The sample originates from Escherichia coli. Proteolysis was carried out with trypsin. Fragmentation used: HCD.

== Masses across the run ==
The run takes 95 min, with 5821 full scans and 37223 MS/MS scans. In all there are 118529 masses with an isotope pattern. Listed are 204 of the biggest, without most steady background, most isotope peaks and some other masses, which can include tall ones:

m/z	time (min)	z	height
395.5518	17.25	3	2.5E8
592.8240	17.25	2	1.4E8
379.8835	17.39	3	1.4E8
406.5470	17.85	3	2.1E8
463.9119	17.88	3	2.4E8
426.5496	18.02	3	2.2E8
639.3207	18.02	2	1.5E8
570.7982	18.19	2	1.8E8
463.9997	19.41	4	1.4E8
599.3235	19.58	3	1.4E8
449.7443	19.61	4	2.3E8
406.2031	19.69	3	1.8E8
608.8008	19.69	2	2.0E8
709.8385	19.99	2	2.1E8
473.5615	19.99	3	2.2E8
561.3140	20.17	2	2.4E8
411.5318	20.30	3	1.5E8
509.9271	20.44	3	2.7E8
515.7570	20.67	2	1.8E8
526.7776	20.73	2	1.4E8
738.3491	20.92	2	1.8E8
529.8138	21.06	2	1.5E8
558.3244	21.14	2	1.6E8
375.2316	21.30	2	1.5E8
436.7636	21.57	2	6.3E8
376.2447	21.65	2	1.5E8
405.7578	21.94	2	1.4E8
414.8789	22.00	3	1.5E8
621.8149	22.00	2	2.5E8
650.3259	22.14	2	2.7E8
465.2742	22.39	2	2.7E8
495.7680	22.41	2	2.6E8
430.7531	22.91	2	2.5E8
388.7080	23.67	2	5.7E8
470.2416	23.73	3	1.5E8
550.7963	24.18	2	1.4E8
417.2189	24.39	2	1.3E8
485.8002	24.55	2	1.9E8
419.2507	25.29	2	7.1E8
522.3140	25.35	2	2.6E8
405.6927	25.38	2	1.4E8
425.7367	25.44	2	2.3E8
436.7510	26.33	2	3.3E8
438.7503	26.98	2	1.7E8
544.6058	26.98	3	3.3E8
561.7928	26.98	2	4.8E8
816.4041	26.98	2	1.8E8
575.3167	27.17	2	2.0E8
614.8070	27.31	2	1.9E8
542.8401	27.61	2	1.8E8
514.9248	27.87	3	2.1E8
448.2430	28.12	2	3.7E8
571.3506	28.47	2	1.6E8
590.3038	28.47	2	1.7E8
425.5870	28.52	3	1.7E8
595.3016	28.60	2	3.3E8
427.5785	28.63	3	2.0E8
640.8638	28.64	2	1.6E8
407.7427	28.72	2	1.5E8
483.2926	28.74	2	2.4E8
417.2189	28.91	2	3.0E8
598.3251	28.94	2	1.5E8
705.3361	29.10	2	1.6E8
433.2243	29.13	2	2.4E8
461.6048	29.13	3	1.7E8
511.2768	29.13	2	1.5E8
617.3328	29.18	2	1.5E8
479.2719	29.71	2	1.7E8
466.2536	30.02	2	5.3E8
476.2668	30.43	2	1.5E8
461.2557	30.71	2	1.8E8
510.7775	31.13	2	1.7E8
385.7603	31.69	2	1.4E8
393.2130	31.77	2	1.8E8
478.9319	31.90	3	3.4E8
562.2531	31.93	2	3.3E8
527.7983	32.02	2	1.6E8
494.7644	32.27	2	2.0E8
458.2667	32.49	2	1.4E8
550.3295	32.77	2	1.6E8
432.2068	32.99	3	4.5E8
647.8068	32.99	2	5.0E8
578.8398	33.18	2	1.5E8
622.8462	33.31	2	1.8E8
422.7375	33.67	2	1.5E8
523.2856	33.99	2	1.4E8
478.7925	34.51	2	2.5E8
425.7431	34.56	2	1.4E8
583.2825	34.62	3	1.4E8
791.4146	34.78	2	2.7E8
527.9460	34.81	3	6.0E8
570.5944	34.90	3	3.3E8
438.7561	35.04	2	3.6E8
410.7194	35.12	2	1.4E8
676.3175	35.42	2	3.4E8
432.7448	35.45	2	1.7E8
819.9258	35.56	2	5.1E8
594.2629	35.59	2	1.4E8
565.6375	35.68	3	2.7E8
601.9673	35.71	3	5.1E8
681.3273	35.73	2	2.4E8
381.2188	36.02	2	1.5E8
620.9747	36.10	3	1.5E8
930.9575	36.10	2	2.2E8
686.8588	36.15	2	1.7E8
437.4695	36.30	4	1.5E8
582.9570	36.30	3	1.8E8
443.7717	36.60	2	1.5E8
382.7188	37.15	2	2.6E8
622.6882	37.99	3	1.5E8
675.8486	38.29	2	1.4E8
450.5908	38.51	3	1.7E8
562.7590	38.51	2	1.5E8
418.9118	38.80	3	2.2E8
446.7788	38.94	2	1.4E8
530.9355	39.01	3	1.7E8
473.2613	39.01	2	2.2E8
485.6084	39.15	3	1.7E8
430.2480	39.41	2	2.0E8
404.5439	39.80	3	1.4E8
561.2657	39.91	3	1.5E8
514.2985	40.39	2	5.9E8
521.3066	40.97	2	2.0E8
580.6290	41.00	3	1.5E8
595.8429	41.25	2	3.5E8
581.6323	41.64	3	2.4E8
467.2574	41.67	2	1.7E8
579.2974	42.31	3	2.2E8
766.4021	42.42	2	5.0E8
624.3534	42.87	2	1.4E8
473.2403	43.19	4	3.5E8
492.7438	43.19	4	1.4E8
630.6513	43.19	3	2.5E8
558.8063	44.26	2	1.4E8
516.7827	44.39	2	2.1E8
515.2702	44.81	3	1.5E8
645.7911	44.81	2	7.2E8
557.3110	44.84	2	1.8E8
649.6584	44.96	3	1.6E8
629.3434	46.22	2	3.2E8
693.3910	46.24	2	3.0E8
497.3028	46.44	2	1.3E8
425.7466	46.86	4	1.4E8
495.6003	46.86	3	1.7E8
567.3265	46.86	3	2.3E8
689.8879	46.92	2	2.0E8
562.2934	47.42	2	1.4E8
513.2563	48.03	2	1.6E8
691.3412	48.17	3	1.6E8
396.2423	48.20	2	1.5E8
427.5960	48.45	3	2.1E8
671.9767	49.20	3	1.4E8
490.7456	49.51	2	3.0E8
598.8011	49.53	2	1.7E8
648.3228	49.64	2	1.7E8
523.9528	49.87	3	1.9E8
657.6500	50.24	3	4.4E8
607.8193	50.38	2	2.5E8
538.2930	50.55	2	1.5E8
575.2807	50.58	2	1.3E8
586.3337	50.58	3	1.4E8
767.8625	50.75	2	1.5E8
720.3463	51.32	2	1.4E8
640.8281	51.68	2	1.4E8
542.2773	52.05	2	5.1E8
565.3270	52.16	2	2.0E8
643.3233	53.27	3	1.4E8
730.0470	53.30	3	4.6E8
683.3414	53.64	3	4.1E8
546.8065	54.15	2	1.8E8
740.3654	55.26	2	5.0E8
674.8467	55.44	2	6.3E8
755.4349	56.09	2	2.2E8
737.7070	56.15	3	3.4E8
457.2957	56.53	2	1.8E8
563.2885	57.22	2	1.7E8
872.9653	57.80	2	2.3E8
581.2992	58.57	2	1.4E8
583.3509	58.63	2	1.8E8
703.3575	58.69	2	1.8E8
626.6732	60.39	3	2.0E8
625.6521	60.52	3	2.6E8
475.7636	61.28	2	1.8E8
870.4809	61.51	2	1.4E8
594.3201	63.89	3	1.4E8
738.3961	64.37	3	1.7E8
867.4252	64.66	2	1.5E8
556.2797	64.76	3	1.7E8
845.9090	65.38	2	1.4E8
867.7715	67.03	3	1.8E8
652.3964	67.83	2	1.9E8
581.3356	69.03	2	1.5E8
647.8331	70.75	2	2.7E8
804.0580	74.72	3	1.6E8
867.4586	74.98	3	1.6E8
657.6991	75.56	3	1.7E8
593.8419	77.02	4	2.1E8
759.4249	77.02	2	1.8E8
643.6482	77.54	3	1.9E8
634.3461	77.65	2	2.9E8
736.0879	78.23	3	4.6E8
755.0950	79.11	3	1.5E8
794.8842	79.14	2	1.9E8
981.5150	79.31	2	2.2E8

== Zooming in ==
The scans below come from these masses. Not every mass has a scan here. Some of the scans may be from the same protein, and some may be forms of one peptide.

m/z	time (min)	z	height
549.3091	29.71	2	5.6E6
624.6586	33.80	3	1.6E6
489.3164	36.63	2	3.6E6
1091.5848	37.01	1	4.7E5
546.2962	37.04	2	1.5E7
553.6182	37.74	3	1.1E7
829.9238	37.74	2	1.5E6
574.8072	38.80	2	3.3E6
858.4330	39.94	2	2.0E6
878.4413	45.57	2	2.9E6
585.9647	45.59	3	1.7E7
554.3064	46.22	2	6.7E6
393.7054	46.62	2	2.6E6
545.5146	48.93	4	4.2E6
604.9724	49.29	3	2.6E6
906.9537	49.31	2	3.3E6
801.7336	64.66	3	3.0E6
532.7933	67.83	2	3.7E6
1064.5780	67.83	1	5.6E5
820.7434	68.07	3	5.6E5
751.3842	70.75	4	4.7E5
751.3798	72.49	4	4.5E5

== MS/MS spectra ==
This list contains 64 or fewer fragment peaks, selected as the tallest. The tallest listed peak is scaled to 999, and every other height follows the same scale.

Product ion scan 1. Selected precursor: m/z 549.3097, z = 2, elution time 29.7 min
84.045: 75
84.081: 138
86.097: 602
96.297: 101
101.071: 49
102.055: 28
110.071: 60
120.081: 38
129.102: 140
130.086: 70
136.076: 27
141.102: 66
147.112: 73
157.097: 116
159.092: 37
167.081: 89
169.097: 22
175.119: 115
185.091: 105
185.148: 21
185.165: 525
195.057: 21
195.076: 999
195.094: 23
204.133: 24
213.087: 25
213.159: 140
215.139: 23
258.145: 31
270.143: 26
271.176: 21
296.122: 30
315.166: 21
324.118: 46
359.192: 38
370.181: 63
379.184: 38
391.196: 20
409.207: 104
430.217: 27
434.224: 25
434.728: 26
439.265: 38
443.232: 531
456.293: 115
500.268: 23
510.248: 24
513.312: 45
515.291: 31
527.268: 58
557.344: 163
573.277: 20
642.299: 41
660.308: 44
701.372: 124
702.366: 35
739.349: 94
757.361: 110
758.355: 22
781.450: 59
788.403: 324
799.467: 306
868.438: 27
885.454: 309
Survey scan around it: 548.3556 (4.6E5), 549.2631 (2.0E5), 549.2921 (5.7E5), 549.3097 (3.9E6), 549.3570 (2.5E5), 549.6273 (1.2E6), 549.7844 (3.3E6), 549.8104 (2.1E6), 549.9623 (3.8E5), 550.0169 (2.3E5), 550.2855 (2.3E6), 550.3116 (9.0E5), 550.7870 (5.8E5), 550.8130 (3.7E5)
Fragment annotation:
| m/z | ion |
|---|---|
| 147.112 | y1 |
| 359.192 | y3 |
| 515.291 | y4 |
| 701.372 | y5 |
| 788.403 | y6 |
| 885.454 | y7 |
| 443.232 | y7^2 |
| 213.159 | b2 |
| 129.102 | y1-H2O |
| 130.086 | y1-NH3 |
| 434.224 | y7-H2O^2 |
| 185.165 | a2 |
| 157.097 | int PS-CO |
| 167.081 | int PS-H2O |
| 185.091 | int PS |
| 213.087 | int PD |
| 430.217 | int SWR |
| 527.268 | int PSWR |
| 739.349 | int PSWRPD |
| 84.081 | K-NH3 immonium |
| 86.097 | L/I immonium |
| 159.092 | W immonium |
| 434.728 | y7-H2O^2 13C |
Ranked matches: {"VLPSWRPDK": "99%"}

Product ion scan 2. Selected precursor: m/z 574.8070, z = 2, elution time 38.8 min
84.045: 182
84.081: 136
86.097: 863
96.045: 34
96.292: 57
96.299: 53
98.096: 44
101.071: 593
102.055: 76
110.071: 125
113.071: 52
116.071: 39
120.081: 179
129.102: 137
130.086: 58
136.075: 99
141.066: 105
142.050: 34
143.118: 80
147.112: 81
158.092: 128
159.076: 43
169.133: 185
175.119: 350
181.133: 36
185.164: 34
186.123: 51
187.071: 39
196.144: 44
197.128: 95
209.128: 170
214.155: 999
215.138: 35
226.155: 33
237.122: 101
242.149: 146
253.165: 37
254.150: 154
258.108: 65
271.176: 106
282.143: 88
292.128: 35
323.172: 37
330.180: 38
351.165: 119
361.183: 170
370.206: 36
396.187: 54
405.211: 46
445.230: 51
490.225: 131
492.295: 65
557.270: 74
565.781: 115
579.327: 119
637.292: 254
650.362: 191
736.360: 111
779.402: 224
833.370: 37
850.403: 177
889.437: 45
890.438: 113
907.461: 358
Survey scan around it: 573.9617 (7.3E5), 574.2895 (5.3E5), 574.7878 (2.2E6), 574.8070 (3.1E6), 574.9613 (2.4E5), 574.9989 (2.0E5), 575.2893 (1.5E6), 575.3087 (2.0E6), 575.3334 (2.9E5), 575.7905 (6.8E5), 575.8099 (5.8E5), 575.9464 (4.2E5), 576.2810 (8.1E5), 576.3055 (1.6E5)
Fragment annotation:
| m/z | ion |
|---|---|
| 175.119 | y1 |
| 492.295 | y4 |
| 579.327 | y5 |
| 650.362 | y6 |
| 779.402 | y7 |
| 907.461 | y8 |
| 242.149 | b2 |
| 370.206 | b3 |
| 158.092 | y1-NH3 |
| 271.176 | y2-NH3 |
| 890.438 | y8-NH3 |
| 445.230 | y8-H2O^2 |
| 101.071 | a1 |
| 214.155 | a2 |
| 141.066 | int AS-H2O |
| 159.076 | int AS |
| 258.108 | int QE |
| 292.128 | int SGF |
| 405.211 | int SGFI |
| 84.045 | E-H2O immonium |
| 86.097 | L/I immonium |
| 102.055 | E immonium |
| 120.081 | F immonium |
Ranked matches: {"[Carbamidomethyl]-ALQEASGFIR": "65%"}

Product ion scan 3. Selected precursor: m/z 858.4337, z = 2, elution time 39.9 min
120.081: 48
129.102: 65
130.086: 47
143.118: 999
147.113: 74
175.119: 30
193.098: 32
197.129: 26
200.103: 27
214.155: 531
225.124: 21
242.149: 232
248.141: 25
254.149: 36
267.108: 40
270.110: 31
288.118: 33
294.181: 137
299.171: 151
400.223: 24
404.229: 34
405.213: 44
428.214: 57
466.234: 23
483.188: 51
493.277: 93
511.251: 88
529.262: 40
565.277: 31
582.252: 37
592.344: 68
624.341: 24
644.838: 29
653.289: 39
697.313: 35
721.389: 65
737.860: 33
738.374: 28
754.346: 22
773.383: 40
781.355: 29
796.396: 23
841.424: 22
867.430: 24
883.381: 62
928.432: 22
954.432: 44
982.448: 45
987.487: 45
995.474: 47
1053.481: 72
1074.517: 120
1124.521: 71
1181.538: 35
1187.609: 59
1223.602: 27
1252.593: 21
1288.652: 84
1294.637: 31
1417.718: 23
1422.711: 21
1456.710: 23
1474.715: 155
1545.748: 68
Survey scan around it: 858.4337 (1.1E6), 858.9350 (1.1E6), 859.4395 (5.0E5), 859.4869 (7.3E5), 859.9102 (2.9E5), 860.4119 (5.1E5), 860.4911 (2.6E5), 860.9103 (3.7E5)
Fragment annotation:
| m/z | ion |
|---|---|
| 147.113 | y1 |
| 294.181 | y2 |
| 493.277 | y4 |
| 592.344 | y5 |
| 721.389 | y6 |
| 987.487 | y8 |
| 1074.517 | y9 |
| 1187.609 | y10 |
| 1288.652 | y11 |
| 644.838 | y11^2 |
| 1474.715 | y13 |
| 737.860 | y13^2 |
| 1545.748 | y14 |
| 773.383 | y14^2 |
| 242.149 | b2 |
| 299.171 | b3 |
| 428.214 | b4 |
| 529.262 | b5 |
| 995.474 | b9 |
| 1124.521 | b10 |
| 1223.602 | b11 |
| 1294.637 | b12 |
| 129.102 | y1-H2O |
| 130.086 | y1-NH3 |
| 404.229 | y3-H2O |
| 405.213 | y3-NH3 |
| 841.424 | y7-NH3 |
| 1456.710 | y13-H2O |
| 511.251 | b5-H2O |
| 624.341 | b6-H2O |
| 143.118 | a1 |
| 214.155 | a2 |
| 200.103 | int AQ |
| 267.108 | int EH |
| 270.110 | int GET-H2O |
| 288.118 | int GET |
| 120.081 | F immonium |
Ranked matches: {"[Carbamidomethyl]-LAGETLSEHEVAQFK": "80%"}

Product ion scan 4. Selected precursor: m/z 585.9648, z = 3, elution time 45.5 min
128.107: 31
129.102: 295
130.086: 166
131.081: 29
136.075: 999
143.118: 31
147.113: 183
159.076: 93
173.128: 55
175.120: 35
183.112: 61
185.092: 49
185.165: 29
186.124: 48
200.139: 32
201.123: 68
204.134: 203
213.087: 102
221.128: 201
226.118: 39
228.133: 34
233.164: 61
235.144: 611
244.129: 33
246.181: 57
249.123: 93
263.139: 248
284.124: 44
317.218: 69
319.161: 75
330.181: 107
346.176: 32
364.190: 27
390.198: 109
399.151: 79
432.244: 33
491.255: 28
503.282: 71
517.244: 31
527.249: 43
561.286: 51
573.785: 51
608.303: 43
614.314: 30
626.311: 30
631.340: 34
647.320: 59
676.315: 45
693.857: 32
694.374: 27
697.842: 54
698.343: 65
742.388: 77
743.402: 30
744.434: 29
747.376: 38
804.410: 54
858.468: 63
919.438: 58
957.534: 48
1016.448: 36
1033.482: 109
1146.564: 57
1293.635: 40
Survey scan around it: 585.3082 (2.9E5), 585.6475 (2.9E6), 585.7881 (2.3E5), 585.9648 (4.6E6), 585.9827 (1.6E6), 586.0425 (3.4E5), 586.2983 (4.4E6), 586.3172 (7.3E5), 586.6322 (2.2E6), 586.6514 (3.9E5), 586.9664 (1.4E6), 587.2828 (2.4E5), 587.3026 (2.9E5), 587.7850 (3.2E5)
Fragment annotation:
| m/z | ion |
|---|---|
| 147.113 | y1 |
| 246.181 | y2 |
| 317.218 | y3 |
| 432.244 | y4 |
| 561.286 | y5 |
| 676.315 | y6 |
| 804.410 | y7 |
| 919.438 | y8 |
| 1033.482 | y9 |
| 517.244 | y9^2 |
| 1146.564 | y10 |
| 573.785 | y10^2 |
| 1293.635 | y11 |
| 647.320 | y11^2 |
| 697.842 | y12^2 |
| 747.376 | y13^2 |
| 263.139 | b2 |
| 129.102 | y1-H2O |
| 130.086 | y1-NH3 |
| 1016.448 | y9-NH3 |
| 235.144 | a2 |
| 173.128 | int VT-CO |
| 183.112 | int VT-H2O |
| 200.139 | int LN-CO |
| 201.123 | int VT |
| 221.128 | int TF-CO |
| 228.133 | int LN |
| 244.129 | int DK |
| 249.123 | int TF |
| 136.075 | Y immonium |
| 698.343 | y12^2 13C |
Ranked matches: {"VYVTFLNDKDEDAVK": "99%"}
Probably co-isolated: TGIPDADKVNIQIADGK, charge 3, m/z 585.65; its peaks: b2 159.076, y2 204.134, y3 319.161, y4 390.198, y5 503.282, y6 631.340, y8 858.468, y9 957.534

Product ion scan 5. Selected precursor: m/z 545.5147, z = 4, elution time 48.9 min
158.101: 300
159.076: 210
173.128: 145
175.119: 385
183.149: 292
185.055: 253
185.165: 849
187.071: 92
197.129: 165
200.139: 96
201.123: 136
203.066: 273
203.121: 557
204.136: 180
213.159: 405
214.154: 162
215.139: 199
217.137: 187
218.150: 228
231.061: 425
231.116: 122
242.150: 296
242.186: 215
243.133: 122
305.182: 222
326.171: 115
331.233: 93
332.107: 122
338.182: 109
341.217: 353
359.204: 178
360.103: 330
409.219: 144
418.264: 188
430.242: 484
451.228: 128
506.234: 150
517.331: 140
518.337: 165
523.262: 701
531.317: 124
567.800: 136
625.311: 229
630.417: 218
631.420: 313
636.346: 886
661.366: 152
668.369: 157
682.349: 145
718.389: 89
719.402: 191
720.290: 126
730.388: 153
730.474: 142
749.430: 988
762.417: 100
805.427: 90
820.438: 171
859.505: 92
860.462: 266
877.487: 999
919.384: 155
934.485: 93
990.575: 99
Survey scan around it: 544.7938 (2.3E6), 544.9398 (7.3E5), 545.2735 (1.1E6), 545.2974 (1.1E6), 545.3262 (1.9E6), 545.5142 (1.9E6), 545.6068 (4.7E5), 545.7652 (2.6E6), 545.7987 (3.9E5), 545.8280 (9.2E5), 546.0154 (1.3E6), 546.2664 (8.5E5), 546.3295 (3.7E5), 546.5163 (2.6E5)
Fragment annotation:
| m/z | ion |
|---|---|
| 218.150 | y2 |
| 331.233 | y3 |
| 531.317 | y5 |
| 668.369 | y6 |
| 805.427 | y7 |
| 934.485 | y8 |
| 567.800 | y10^2 |
| 625.311 | y11^2 |
| 730.388 | y13^2 |
| 231.116 | b2 |
| 720.290 | b7 |
| 200.139 | y2-H2O |
| 201.123 | y2-NH3 |
| 326.171 | y6-NH3^2 |
| 203.121 | a2 |
Ranked matches: {"MVGTTDDPIDSLEHHAEIAK": "90%"}
Probably co-isolated: VLQLINAYR, charge 2, m/z 545.32; its peaks: y1 175.119, b2 213.159, y2 338.182, b3 341.217, y3 409.219, y4 523.262, y5 636.346, y6 749.430, y7 877.487, y8 990.575

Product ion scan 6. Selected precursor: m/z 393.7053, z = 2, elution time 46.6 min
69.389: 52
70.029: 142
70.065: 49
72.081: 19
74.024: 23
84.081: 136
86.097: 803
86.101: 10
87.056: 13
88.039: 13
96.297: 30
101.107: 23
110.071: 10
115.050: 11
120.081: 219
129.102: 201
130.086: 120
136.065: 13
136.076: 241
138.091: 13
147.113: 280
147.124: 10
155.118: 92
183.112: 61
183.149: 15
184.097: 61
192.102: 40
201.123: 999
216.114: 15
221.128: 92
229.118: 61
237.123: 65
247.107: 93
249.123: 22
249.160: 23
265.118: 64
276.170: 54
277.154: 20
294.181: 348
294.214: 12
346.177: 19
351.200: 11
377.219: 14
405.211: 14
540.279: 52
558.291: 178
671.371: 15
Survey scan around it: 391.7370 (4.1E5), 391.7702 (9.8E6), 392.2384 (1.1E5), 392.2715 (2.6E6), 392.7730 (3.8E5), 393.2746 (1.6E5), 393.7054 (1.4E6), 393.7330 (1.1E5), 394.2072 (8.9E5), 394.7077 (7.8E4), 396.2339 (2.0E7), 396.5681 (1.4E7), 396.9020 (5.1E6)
Fragment annotation:
| m/z | ion |
|---|---|
| 147.113 | y1 |
| 558.291 | y5 |
| 671.371 | y6 |
| 229.118 | b2 |
| 129.102 | y1-H2O |
| 130.086 | y1-NH3 |
| 540.279 | y5-H2O |
| 88.039 | a1 |
| 201.123 | a2 |
| 70.065 | P immonium |
| 84.081 | K-NH3 immonium |
| 86.097 | L/I immonium |
| 101.107 | K immonium |
Ranked matches: {"DLGQEPK": "80%"}

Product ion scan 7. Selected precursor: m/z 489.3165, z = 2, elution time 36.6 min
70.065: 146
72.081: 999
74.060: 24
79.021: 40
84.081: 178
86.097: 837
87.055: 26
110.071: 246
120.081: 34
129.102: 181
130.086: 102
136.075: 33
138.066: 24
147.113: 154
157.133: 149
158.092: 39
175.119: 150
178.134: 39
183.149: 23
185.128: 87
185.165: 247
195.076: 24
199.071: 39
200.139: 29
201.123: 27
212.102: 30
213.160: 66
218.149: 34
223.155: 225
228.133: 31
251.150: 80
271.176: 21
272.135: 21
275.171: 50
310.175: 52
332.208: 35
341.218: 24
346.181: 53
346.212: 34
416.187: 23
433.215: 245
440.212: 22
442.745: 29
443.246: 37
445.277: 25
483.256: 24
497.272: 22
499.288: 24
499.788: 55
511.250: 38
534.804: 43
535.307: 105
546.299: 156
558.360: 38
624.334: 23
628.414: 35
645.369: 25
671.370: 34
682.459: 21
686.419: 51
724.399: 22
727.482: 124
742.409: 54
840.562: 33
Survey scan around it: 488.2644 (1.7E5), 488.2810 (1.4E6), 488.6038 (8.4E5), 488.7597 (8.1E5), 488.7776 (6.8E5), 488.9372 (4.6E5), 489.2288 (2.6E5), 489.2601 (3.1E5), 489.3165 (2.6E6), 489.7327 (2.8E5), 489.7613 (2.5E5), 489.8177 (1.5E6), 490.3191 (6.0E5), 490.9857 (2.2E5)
Fragment annotation:
| m/z | ion |
|---|---|
| 175.119 | y1 |
| 628.414 | y6 |
| 727.482 | y7 |
| 840.562 | y8 |
| 251.150 | b2 |
| 158.092 | y1-NH3 |
| 271.176 | y2-NH3 |
| 332.208 | b3-H2O |
| 223.155 | a2 |
| 157.133 | int IA-CO |
| 185.128 | int IA |
| 185.165 | int IV-CO |
| 213.160 | int IV |
| 228.133 | int AGV |
| 341.218 | int VIAG |
| 72.081 | V immonium |
| 86.097 | L/I immonium |
| 110.071 | H immonium |
Ranked matches: {"HIVIAGVLR": "99%"}

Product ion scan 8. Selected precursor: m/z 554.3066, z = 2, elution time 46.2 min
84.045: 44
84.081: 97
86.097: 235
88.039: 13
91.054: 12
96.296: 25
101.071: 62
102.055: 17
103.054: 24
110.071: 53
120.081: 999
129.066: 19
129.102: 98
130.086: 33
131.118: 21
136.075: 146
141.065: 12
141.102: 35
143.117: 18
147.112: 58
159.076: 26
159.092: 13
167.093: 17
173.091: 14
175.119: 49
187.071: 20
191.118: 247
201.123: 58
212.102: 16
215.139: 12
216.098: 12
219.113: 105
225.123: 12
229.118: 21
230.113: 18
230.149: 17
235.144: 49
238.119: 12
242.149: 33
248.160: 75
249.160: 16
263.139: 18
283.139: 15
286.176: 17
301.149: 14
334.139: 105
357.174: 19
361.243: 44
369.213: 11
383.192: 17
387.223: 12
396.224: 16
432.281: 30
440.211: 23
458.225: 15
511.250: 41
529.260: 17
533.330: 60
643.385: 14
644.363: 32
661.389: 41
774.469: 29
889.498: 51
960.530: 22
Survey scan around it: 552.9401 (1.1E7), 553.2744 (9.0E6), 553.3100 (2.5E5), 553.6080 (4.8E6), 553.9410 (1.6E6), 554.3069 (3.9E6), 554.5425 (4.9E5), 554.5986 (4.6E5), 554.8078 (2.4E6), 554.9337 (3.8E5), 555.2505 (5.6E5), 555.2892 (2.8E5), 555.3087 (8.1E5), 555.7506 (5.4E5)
Fragment annotation:
| m/z | ion |
|---|---|
| 147.112 | y1 |
| 248.160 | y2 |
| 361.243 | y3 |
| 432.281 | y4 |
| 533.330 | y5 |
| 661.389 | y6 |
| 774.469 | y7 |
| 889.498 | y8 |
| 960.530 | y9 |
| 219.113 | b2 |
| 334.139 | b3 |
| 129.102 | y1-H2O |
| 130.086 | y1-NH3 |
| 230.149 | y2-H2O |
| 644.363 | y6-NH3 |
| 191.118 | a2 |
| 159.076 | int AD-CO |
| 173.091 | int TA |
| 187.071 | int AD |
| 201.123 | int DL-CO |
| 212.102 | int QT-H2O |
| 215.139 | int LT |
| 229.118 | int DL |
| 230.113 | int QT |
| 242.149 | int LQ |
| 283.139 | int QTA-H2O |
| 286.176 | int TAL |
| 301.149 | int QTA |
| 357.174 | int DLQ |
| 387.223 | int TALT |
| 458.225 | int DLQT |
| 84.045 | Q-NH3 immonium |
| 84.081 | K-NH3 immonium |
| 86.097 | L/I immonium |
| 88.039 | D immonium |
| 101.071 | Q immonium |
| 120.081 | F immonium |
Ranked matches: {"FADLQTALTK": "99%"}

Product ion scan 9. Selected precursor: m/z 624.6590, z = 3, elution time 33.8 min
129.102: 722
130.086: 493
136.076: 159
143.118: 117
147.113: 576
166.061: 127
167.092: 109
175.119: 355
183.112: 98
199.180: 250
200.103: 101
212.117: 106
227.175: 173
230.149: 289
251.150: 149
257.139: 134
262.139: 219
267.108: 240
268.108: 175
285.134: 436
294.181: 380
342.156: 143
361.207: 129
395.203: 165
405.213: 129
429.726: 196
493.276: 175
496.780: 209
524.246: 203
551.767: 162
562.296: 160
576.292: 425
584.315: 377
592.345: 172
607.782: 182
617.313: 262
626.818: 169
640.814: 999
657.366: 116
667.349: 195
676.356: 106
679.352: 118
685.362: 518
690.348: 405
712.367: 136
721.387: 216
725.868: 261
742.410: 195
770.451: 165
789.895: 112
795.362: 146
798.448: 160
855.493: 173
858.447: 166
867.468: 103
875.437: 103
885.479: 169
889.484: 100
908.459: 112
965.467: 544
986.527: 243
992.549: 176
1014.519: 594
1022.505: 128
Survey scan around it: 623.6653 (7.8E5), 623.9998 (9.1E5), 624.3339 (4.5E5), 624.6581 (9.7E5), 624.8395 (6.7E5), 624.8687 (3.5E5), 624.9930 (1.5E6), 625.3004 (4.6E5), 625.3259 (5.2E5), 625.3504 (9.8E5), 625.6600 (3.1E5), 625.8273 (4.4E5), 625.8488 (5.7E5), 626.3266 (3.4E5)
Fragment annotation:
| m/z | ion |
|---|---|
| 147.113 | y1 |
| 294.181 | y2 |
| 493.276 | y4 |
| 592.345 | y5 |
| 721.387 | y6 |
| 858.447 | y7 |
| 429.726 | y7^2 |
| 584.315 | b5 |
| 685.362 | b6 |
| 798.448 | b7 |
| 885.479 | b8 |
| 1014.519 | b9 |
| 576.292 | b10^2 |
| 640.814 | b11^2 |
| 690.348 | b12^2 |
| 725.868 | b13^2 |
| 789.895 | b14^2 |
| 129.102 | y1-H2O |
| 130.086 | y1-NH3 |
| 405.213 | y3-NH3 |
| 667.349 | b6-H2O |
| 867.468 | b8-H2O |
| 657.366 | a6 |
| 770.451 | a7 |
| 986.527 | a9 |
| 200.103 | int AQ |
| 267.108 | int EH |
Ranked matches: {"[Carbamidomethyl]-RLAGETLSEHEVAQFK": "40%", "RLAGE[Carbamidomethyl]TLSEHEVAQFK": "10%"}

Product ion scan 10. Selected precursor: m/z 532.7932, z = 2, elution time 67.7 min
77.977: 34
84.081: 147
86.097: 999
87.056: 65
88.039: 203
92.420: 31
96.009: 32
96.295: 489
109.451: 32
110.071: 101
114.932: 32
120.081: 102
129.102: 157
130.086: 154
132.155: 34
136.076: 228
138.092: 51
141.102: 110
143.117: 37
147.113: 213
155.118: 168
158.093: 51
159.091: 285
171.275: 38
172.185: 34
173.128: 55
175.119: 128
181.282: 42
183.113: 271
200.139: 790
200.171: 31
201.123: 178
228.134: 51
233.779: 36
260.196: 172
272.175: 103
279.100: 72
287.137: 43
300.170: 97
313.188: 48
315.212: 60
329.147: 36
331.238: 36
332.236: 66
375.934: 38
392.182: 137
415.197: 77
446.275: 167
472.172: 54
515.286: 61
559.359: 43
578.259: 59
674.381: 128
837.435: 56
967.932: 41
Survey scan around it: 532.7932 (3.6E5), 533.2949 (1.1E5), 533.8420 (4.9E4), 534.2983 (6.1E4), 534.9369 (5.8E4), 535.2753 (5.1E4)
Fragment annotation:
| m/z | ion |
|---|---|
| 147.113 | y1 |
| 260.196 | y2 |
| 446.275 | y3 |
| 559.359 | y4 |
| 674.381 | y5 |
| 228.134 | b2 |
| 129.102 | y1-H2O |
| 130.086 | y1-NH3 |
| 87.056 | a1 |
| 200.139 | a2 |
| 272.175 | int IW-CO |
| 279.100 | int YD |
| 300.170 | int IW |
| 392.182 | int LYD |
| 415.197 | int DIW |
| 578.259 | int YDIW |
| 84.081 | K-NH3 immonium |
| 86.097 | L/I immonium |
| 88.039 | D immonium |
| 136.076 | Y immonium |
| 159.091 | W immonium |
Ranked matches: {"NLYDIWLK": "99%"}

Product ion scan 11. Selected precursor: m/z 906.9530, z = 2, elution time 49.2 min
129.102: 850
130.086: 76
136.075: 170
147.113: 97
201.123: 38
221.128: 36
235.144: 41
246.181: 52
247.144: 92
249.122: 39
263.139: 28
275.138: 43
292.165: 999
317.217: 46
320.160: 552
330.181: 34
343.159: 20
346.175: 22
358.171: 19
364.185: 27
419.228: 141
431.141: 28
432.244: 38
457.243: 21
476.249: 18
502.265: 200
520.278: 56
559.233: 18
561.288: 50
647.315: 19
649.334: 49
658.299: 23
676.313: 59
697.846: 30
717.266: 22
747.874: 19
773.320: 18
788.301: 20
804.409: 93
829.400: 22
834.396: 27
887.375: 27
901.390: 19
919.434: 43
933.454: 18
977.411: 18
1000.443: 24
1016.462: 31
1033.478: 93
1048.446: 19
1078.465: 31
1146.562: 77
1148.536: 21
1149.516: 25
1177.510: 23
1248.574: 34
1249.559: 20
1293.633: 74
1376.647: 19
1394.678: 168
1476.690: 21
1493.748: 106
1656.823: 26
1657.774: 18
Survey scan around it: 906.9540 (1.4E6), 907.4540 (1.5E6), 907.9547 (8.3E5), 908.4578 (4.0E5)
Relative to scan 4, this peptide measures about 57.02 Da heavier. The peaks in common include scan 4's y6, y7, y8, y9, y10, y11, y11^2 and y12^2. Moved by the same mass: that scan's b2 to 320.160.
Fragment annotation:
| m/z | ion |
|---|---|
| 147.113 | y1 |
| 246.181 | y2 |
| 317.217 | y3 |
| 432.244 | y4 |
| 561.288 | y5 |
| 676.313 | y6 |
| 804.409 | y7 |
| 919.434 | y8 |
| 1033.478 | y9 |
| 1146.562 | y10 |
| 1293.633 | y11 |
| 647.315 | y11^2 |
| 1394.678 | y12 |
| 697.846 | y12^2 |
| 1493.748 | y13 |
| 1656.823 | y14 |
| 320.160 | b2 |
| 419.228 | b3 |
| 520.278 | b4 |
| 130.086 | y1-NH3 |
| 658.299 | y6-H2O |
| 502.265 | b4-H2O |
| 649.334 | b5-H2O |
| 129.102 | a1 |
| 292.165 | a2 |
| 201.123 | int VT |
| 221.128 | int TF-CO |
| 235.144 | int YV-CO |
| 249.122 | int TF |
| 263.139 | int YV |
| 343.159 | int LND |
| 346.175 | int YVT-H2O |
| 358.171 | int NDK |
| 364.185 | int YVT |
| 431.141 | int DEDA |
| 476.249 | int TFLN |
| 136.075 | Y immonium |
Ranked matches: {"[Carbamidomethyl]-VYVTFLNDKDEDAVK": "90%"}

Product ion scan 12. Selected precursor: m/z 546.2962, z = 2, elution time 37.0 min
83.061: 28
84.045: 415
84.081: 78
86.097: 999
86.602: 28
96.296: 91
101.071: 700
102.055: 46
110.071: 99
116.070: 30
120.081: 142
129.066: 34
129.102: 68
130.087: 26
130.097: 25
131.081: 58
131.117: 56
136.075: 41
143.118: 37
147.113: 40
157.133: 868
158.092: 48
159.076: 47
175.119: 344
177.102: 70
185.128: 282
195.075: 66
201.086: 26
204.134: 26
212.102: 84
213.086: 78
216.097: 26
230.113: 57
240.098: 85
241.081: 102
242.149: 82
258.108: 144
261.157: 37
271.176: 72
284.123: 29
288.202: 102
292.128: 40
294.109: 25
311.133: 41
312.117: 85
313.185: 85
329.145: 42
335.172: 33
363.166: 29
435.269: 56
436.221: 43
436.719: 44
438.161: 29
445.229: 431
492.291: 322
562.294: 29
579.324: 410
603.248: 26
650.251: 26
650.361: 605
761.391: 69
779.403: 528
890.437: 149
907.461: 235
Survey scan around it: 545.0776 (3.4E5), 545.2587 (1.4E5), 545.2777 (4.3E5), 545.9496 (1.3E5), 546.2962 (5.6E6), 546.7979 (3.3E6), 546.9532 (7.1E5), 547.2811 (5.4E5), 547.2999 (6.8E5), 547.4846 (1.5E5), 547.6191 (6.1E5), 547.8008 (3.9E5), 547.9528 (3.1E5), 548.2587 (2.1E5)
Fragment annotation:
| m/z | ion |
|---|---|
| 175.119 | y1 |
| 288.202 | y2 |
| 435.269 | y3 |
| 492.291 | y4 |
| 579.324 | y5 |
| 650.361 | y6 |
| 779.403 | y7 |
| 907.461 | y8 |
| 185.128 | b2 |
| 313.185 | b3 |
| 158.092 | y1-NH3 |
| 271.176 | y2-NH3 |
| 562.294 | y5-NH3 |
| 761.391 | y7-H2O |
| 890.437 | y8-NH3 |
| 445.229 | y8-H2O^2 |
| 157.133 | a2 |
| 131.081 | int AS-CO |
| 159.076 | int AS |
| 201.086 | int EA |
| 216.097 | int ASG |
| 230.113 | int QE-CO |
| 240.098 | int QE-H2O |
| 242.149 | int LQ |
| 258.108 | int QE |
| 261.157 | int FI |
| 292.128 | int SGF |
| 311.133 | int QEA-H2O |
| 329.145 | int QEA |
| 363.166 | int ASGF |
| 84.045 | E-H2O immonium |
| 86.097 | L/I immonium |
| 101.071 | Q immonium |
| 102.055 | E immonium |
| 120.081 | F immonium |
Ranked matches: {"ALQEASGFIR": "99%"}

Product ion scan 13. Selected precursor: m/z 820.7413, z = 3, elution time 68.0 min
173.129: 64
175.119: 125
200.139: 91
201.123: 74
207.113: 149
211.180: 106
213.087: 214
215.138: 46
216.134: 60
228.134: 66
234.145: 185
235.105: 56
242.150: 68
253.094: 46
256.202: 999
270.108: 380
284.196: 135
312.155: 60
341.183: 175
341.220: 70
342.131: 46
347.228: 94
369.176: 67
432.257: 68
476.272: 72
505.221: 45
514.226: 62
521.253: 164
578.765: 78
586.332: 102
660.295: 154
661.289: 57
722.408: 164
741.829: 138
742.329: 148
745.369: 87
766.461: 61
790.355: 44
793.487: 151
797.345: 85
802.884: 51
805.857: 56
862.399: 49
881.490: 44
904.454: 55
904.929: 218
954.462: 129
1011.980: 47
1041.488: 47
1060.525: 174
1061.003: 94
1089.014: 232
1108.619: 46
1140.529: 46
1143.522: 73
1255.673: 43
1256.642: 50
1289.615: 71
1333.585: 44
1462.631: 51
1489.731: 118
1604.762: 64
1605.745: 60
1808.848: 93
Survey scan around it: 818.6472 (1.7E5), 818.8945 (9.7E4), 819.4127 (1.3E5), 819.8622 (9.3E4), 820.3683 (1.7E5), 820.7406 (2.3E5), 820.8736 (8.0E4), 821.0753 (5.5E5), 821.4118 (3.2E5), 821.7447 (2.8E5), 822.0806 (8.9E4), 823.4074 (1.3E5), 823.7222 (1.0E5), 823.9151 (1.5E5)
Fragment annotation:
| m/z | ion |
|---|---|
| 234.145 | y2 |
| 347.228 | y3 |
| 476.272 | y4 |
| 1289.615 | y11 |
| 1489.731 | y13 |
| 745.369 | y13^2 |
| 1604.762 | y14 |
| 802.884 | y14^2 |
| 1808.848 | y16 |
| 904.929 | y16^2 |
| 954.462 | y17^2 |
| 1011.980 | y18^2 |
| 1089.014 | y20^2 |
| 284.196 | b2 |
| 341.220 | b3 |
| 216.134 | y2-H2O |
| 256.202 | a2 |
| 173.129 | int SI-CO |
| 200.139 | int IN-CO |
| 201.123 | int SI |
| 213.087 | int PD |
| 228.134 | int IN |
| 270.108 | int GPD |
| 312.155 | int PDV |
| 369.176 | int GPDV |
Ranked matches: {"[Carbamidomethyl]-LLGPDVGFDSINDRPMAEELSK": "60%"}

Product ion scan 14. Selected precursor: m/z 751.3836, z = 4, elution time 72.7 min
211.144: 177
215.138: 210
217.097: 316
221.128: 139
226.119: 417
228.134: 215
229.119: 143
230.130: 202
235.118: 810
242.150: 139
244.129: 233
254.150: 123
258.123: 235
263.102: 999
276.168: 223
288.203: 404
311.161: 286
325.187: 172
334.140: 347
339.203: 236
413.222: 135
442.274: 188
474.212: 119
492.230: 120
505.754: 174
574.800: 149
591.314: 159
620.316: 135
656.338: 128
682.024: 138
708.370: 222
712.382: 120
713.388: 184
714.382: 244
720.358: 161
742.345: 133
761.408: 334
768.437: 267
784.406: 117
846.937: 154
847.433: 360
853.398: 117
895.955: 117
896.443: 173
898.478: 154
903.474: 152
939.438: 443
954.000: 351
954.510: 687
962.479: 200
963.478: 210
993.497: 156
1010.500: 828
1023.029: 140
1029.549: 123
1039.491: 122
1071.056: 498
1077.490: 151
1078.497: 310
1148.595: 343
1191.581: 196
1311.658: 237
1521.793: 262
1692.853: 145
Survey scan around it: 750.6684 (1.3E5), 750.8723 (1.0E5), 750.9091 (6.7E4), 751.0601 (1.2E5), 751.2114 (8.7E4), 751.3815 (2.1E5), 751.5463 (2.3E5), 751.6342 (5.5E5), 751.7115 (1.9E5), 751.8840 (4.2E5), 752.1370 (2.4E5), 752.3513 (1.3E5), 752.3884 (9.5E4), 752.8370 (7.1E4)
Fragment annotation:
| m/z | ion |
|---|---|
| 288.203 | y2 |
| 768.437 | y6 |
| 954.510 | y7 |
| 1148.595 | y8 |
| 574.800 | y8^2 |
| 1311.658 | y9 |
| 656.338 | y9^2 |
| 1521.793 | y11 |
| 761.408 | y11^2 |
| 1692.853 | y13 |
| 846.937 | y13^2 |
| 903.474 | y14^2 |
| 954.000 | y15^2 |
| 682.024 | y16^3 |
| 1071.056 | y17^2 |
| 263.102 | b2 |
| 334.140 | b3 |
| 226.119 | int AAT-H2O |
| 244.129 | int AAT |
| 325.187 | int NPL |
| 620.316 | int PHTIGN |
Ranked matches: {"FDAWAATVPHTIGNPLYH[Carbamidomethyl]WTHLELR": "90%"}

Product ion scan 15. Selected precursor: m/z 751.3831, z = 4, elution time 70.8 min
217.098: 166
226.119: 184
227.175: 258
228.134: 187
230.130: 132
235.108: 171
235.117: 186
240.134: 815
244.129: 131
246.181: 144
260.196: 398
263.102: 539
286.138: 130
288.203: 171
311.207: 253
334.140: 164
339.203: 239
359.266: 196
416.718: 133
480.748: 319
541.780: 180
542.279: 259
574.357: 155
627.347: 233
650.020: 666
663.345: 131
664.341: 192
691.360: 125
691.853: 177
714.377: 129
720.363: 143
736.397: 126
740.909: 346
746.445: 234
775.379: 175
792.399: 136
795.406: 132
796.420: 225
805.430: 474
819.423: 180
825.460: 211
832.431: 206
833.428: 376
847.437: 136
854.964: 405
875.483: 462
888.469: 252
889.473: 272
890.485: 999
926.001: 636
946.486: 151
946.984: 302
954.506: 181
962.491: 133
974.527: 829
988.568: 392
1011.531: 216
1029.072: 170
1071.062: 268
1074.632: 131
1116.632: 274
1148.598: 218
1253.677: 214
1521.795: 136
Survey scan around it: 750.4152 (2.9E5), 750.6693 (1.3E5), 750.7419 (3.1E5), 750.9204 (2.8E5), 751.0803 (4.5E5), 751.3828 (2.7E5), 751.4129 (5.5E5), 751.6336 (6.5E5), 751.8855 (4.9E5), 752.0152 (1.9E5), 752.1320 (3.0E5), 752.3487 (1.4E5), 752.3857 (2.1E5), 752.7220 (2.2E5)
Fragment annotation:
| m/z | ion |
|---|---|
| 288.203 | y2 |
| 825.460 | y6 |
| 1011.531 | y7 |
| 1148.598 | y8 |
| 1521.795 | y11 |
| 1071.062 | y17^2 |
| 714.377 | y17^3 |
| 263.102 | b2 |
| 334.140 | b3 |
| 235.108 | a2 |
Ranked matches: {"FDAWAATVPHTIGNPLYHWTH[Carbamidomethyl]LELR": "35%"}

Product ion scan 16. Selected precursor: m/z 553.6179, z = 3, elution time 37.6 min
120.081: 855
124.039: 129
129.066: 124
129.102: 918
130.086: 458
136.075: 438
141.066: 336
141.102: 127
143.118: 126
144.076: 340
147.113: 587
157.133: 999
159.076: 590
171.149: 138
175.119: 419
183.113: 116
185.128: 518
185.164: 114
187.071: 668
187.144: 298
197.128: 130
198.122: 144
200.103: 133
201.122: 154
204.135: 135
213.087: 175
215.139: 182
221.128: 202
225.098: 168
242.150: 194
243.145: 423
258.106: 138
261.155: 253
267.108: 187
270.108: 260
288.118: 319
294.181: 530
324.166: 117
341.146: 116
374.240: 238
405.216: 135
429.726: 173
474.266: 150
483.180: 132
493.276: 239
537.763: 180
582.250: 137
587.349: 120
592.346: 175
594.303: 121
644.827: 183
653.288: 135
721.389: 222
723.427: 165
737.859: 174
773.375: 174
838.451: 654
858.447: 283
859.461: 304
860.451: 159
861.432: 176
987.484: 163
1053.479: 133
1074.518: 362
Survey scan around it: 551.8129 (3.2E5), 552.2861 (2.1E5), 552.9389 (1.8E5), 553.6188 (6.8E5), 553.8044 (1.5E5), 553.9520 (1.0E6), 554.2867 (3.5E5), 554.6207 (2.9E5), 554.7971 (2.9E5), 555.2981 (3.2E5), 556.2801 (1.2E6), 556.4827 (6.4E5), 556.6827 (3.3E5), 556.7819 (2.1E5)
Fragment annotation:
| m/z | ion |
|---|---|
| 147.113 | y1 |
| 294.181 | y2 |
| 493.276 | y4 |
| 592.346 | y5 |
| 721.389 | y6 |
| 858.447 | y7 |
| 429.726 | y7^2 |
| 987.484 | y8 |
| 1074.518 | y9 |
| 537.763 | y9^2 |
| 594.303 | y10^2 |
| 644.827 | y11^2 |
| 737.859 | y13^2 |
| 773.375 | y14^2 |
| 185.128 | b2 |
| 242.150 | b3 |
| 129.102 | y1-H2O |
| 130.086 | y1-NH3 |
| 405.216 | y3-NH3 |
| 157.133 | a2 |
| 258.106 | int AGE |
| 270.108 | int GET-H2O |
| 288.118 | int GET |
| 483.180 | int SEHE |
| 120.081 | F immonium |
Ranked matches: {"LAGETLSEHEVAQFK": "99%"}

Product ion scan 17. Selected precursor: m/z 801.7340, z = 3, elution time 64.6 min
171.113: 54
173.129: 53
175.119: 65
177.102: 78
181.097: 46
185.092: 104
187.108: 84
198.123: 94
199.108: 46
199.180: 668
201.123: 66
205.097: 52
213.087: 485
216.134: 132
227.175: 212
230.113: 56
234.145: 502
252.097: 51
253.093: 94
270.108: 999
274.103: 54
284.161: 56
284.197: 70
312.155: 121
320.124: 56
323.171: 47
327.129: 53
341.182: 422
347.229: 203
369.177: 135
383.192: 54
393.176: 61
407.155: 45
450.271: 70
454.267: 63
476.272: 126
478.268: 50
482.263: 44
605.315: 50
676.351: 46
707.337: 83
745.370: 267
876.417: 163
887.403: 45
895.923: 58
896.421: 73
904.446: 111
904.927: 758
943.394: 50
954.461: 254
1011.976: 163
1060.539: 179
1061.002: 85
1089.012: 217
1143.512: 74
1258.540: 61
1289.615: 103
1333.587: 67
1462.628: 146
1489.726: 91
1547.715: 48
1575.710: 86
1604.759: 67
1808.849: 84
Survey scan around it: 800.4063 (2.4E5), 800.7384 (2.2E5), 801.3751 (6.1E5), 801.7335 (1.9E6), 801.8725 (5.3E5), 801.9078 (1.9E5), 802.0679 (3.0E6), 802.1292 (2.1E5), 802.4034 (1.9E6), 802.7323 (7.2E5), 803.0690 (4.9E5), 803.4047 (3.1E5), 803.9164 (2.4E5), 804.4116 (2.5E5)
Fragment annotation:
| m/z | ion |
|---|---|
| 234.145 | y2 |
| 347.229 | y3 |
| 476.272 | y4 |
| 605.315 | y5 |
| 676.351 | y6 |
| 904.446 | y8 |
| 1060.539 | y9 |
| 1289.615 | y11 |
| 1489.726 | y13 |
| 745.370 | y13^2 |
| 1604.759 | y14 |
| 876.417 | y15^2 |
| 1808.849 | y16 |
| 904.927 | y16^2 |
| 954.461 | y17^2 |
| 1011.976 | y18^2 |
| 707.337 | y19^3 |
| 1089.012 | y20^2 |
| 227.175 | b2 |
| 284.197 | b3 |
| 216.134 | y2-H2O |
| 895.923 | y16-H2O^2 |
| 896.421 | y16-NH3^2 |
| 478.268 | b5-H2O |
| 199.180 | a2 |
| 171.113 | int LG |
| 173.129 | int SI-CO |
| 177.102 | int GF-CO |
| 185.092 | int PD-CO |
| 201.123 | int SI |
| 205.097 | int GF |
| 213.087 | int PD |
| 270.108 | int GPD |
| 312.155 | int PDV |
| 320.124 | int GFD |
| 369.177 | int GPDV |
| 383.192 | int LGPD |
| 407.155 | int GFDS |
Ranked matches: {"LLGPDVGFDSINDRPMAEELSK": "99%"}

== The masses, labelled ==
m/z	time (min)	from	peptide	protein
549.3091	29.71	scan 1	VLPSWRPDK	uxaC
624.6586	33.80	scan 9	[Carbamidomethyl]-RLAGETLSEHEVAQFK (only a guess)	uxaC, if the peptide is right
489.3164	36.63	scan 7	HIVIAGVLR	fumD
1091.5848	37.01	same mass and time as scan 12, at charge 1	ALQEASGFIR	rbfA
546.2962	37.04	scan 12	ALQEASGFIR	rbfA
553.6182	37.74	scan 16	LAGETLSEHEVAQFK	uxaC
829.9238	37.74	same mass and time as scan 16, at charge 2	LAGETLSEHEVAQFK	uxaC
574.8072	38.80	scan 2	[Carbamidomethyl]-ALQEASGFIR (uncertain)	rbfA, if the peptide is right
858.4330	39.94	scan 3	[Carbamidomethyl]-LAGETLSEHEVAQFK (uncertain)	uxaC, if the peptide is right
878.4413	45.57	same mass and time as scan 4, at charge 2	VYVTFLNDKDEDAVK	rbfA
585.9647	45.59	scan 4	VYVTFLNDKDEDAVK	rbfA
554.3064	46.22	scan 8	FADLQTALTK	uxaC
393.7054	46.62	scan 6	DLGQEPK (uncertain)	fumD, if the peptide is right
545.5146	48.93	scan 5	MVGTTDDPIDSLEHHAEIAK	uxaC
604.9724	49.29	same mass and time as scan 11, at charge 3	[Carbamidomethyl]-VYVTFLNDKDEDAVK	rbfA
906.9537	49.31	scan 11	[Carbamidomethyl]-VYVTFLNDKDEDAVK	rbfA
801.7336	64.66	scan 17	LLGPDVGFDSINDRPMAEELSK	uxaC
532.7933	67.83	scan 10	NLYDIWLK	uxaC
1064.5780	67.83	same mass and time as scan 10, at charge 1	NLYDIWLK	uxaC
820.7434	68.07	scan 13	[Carbamidomethyl]-LLGPDVGFDSINDRPMAEELSK (uncertain)	uxaC, if the peptide is right
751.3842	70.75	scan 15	FDAWAATVPHTIGNPLYHWTH[Carbamidomethyl]LELR (only a guess)	uxaC, if the peptide is right
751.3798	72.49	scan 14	FDAWAATVPHTIGNPLYH[Carbamidomethyl]WTHLELR	uxaC

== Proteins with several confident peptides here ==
- Scans 1, 5, 8, 10, 14, 16 and 17: 7 peptides of Uronate isomerase (uxaC, Q8XAI7). These scans cover residues 49-56, 85-109, 153-172, 180-188, 215-224, 262-276 and 311-332 of its 470 residues. Scans 3, 9, 13 and 15 may belong here too.
- Scans 4, 11 and 12: 2 peptides of Ribosome-binding factor A (rbfA, P0A7G4). These scans cover residues 52-66 and 71-80 of its 133 residues. Scan 2 may belong here too.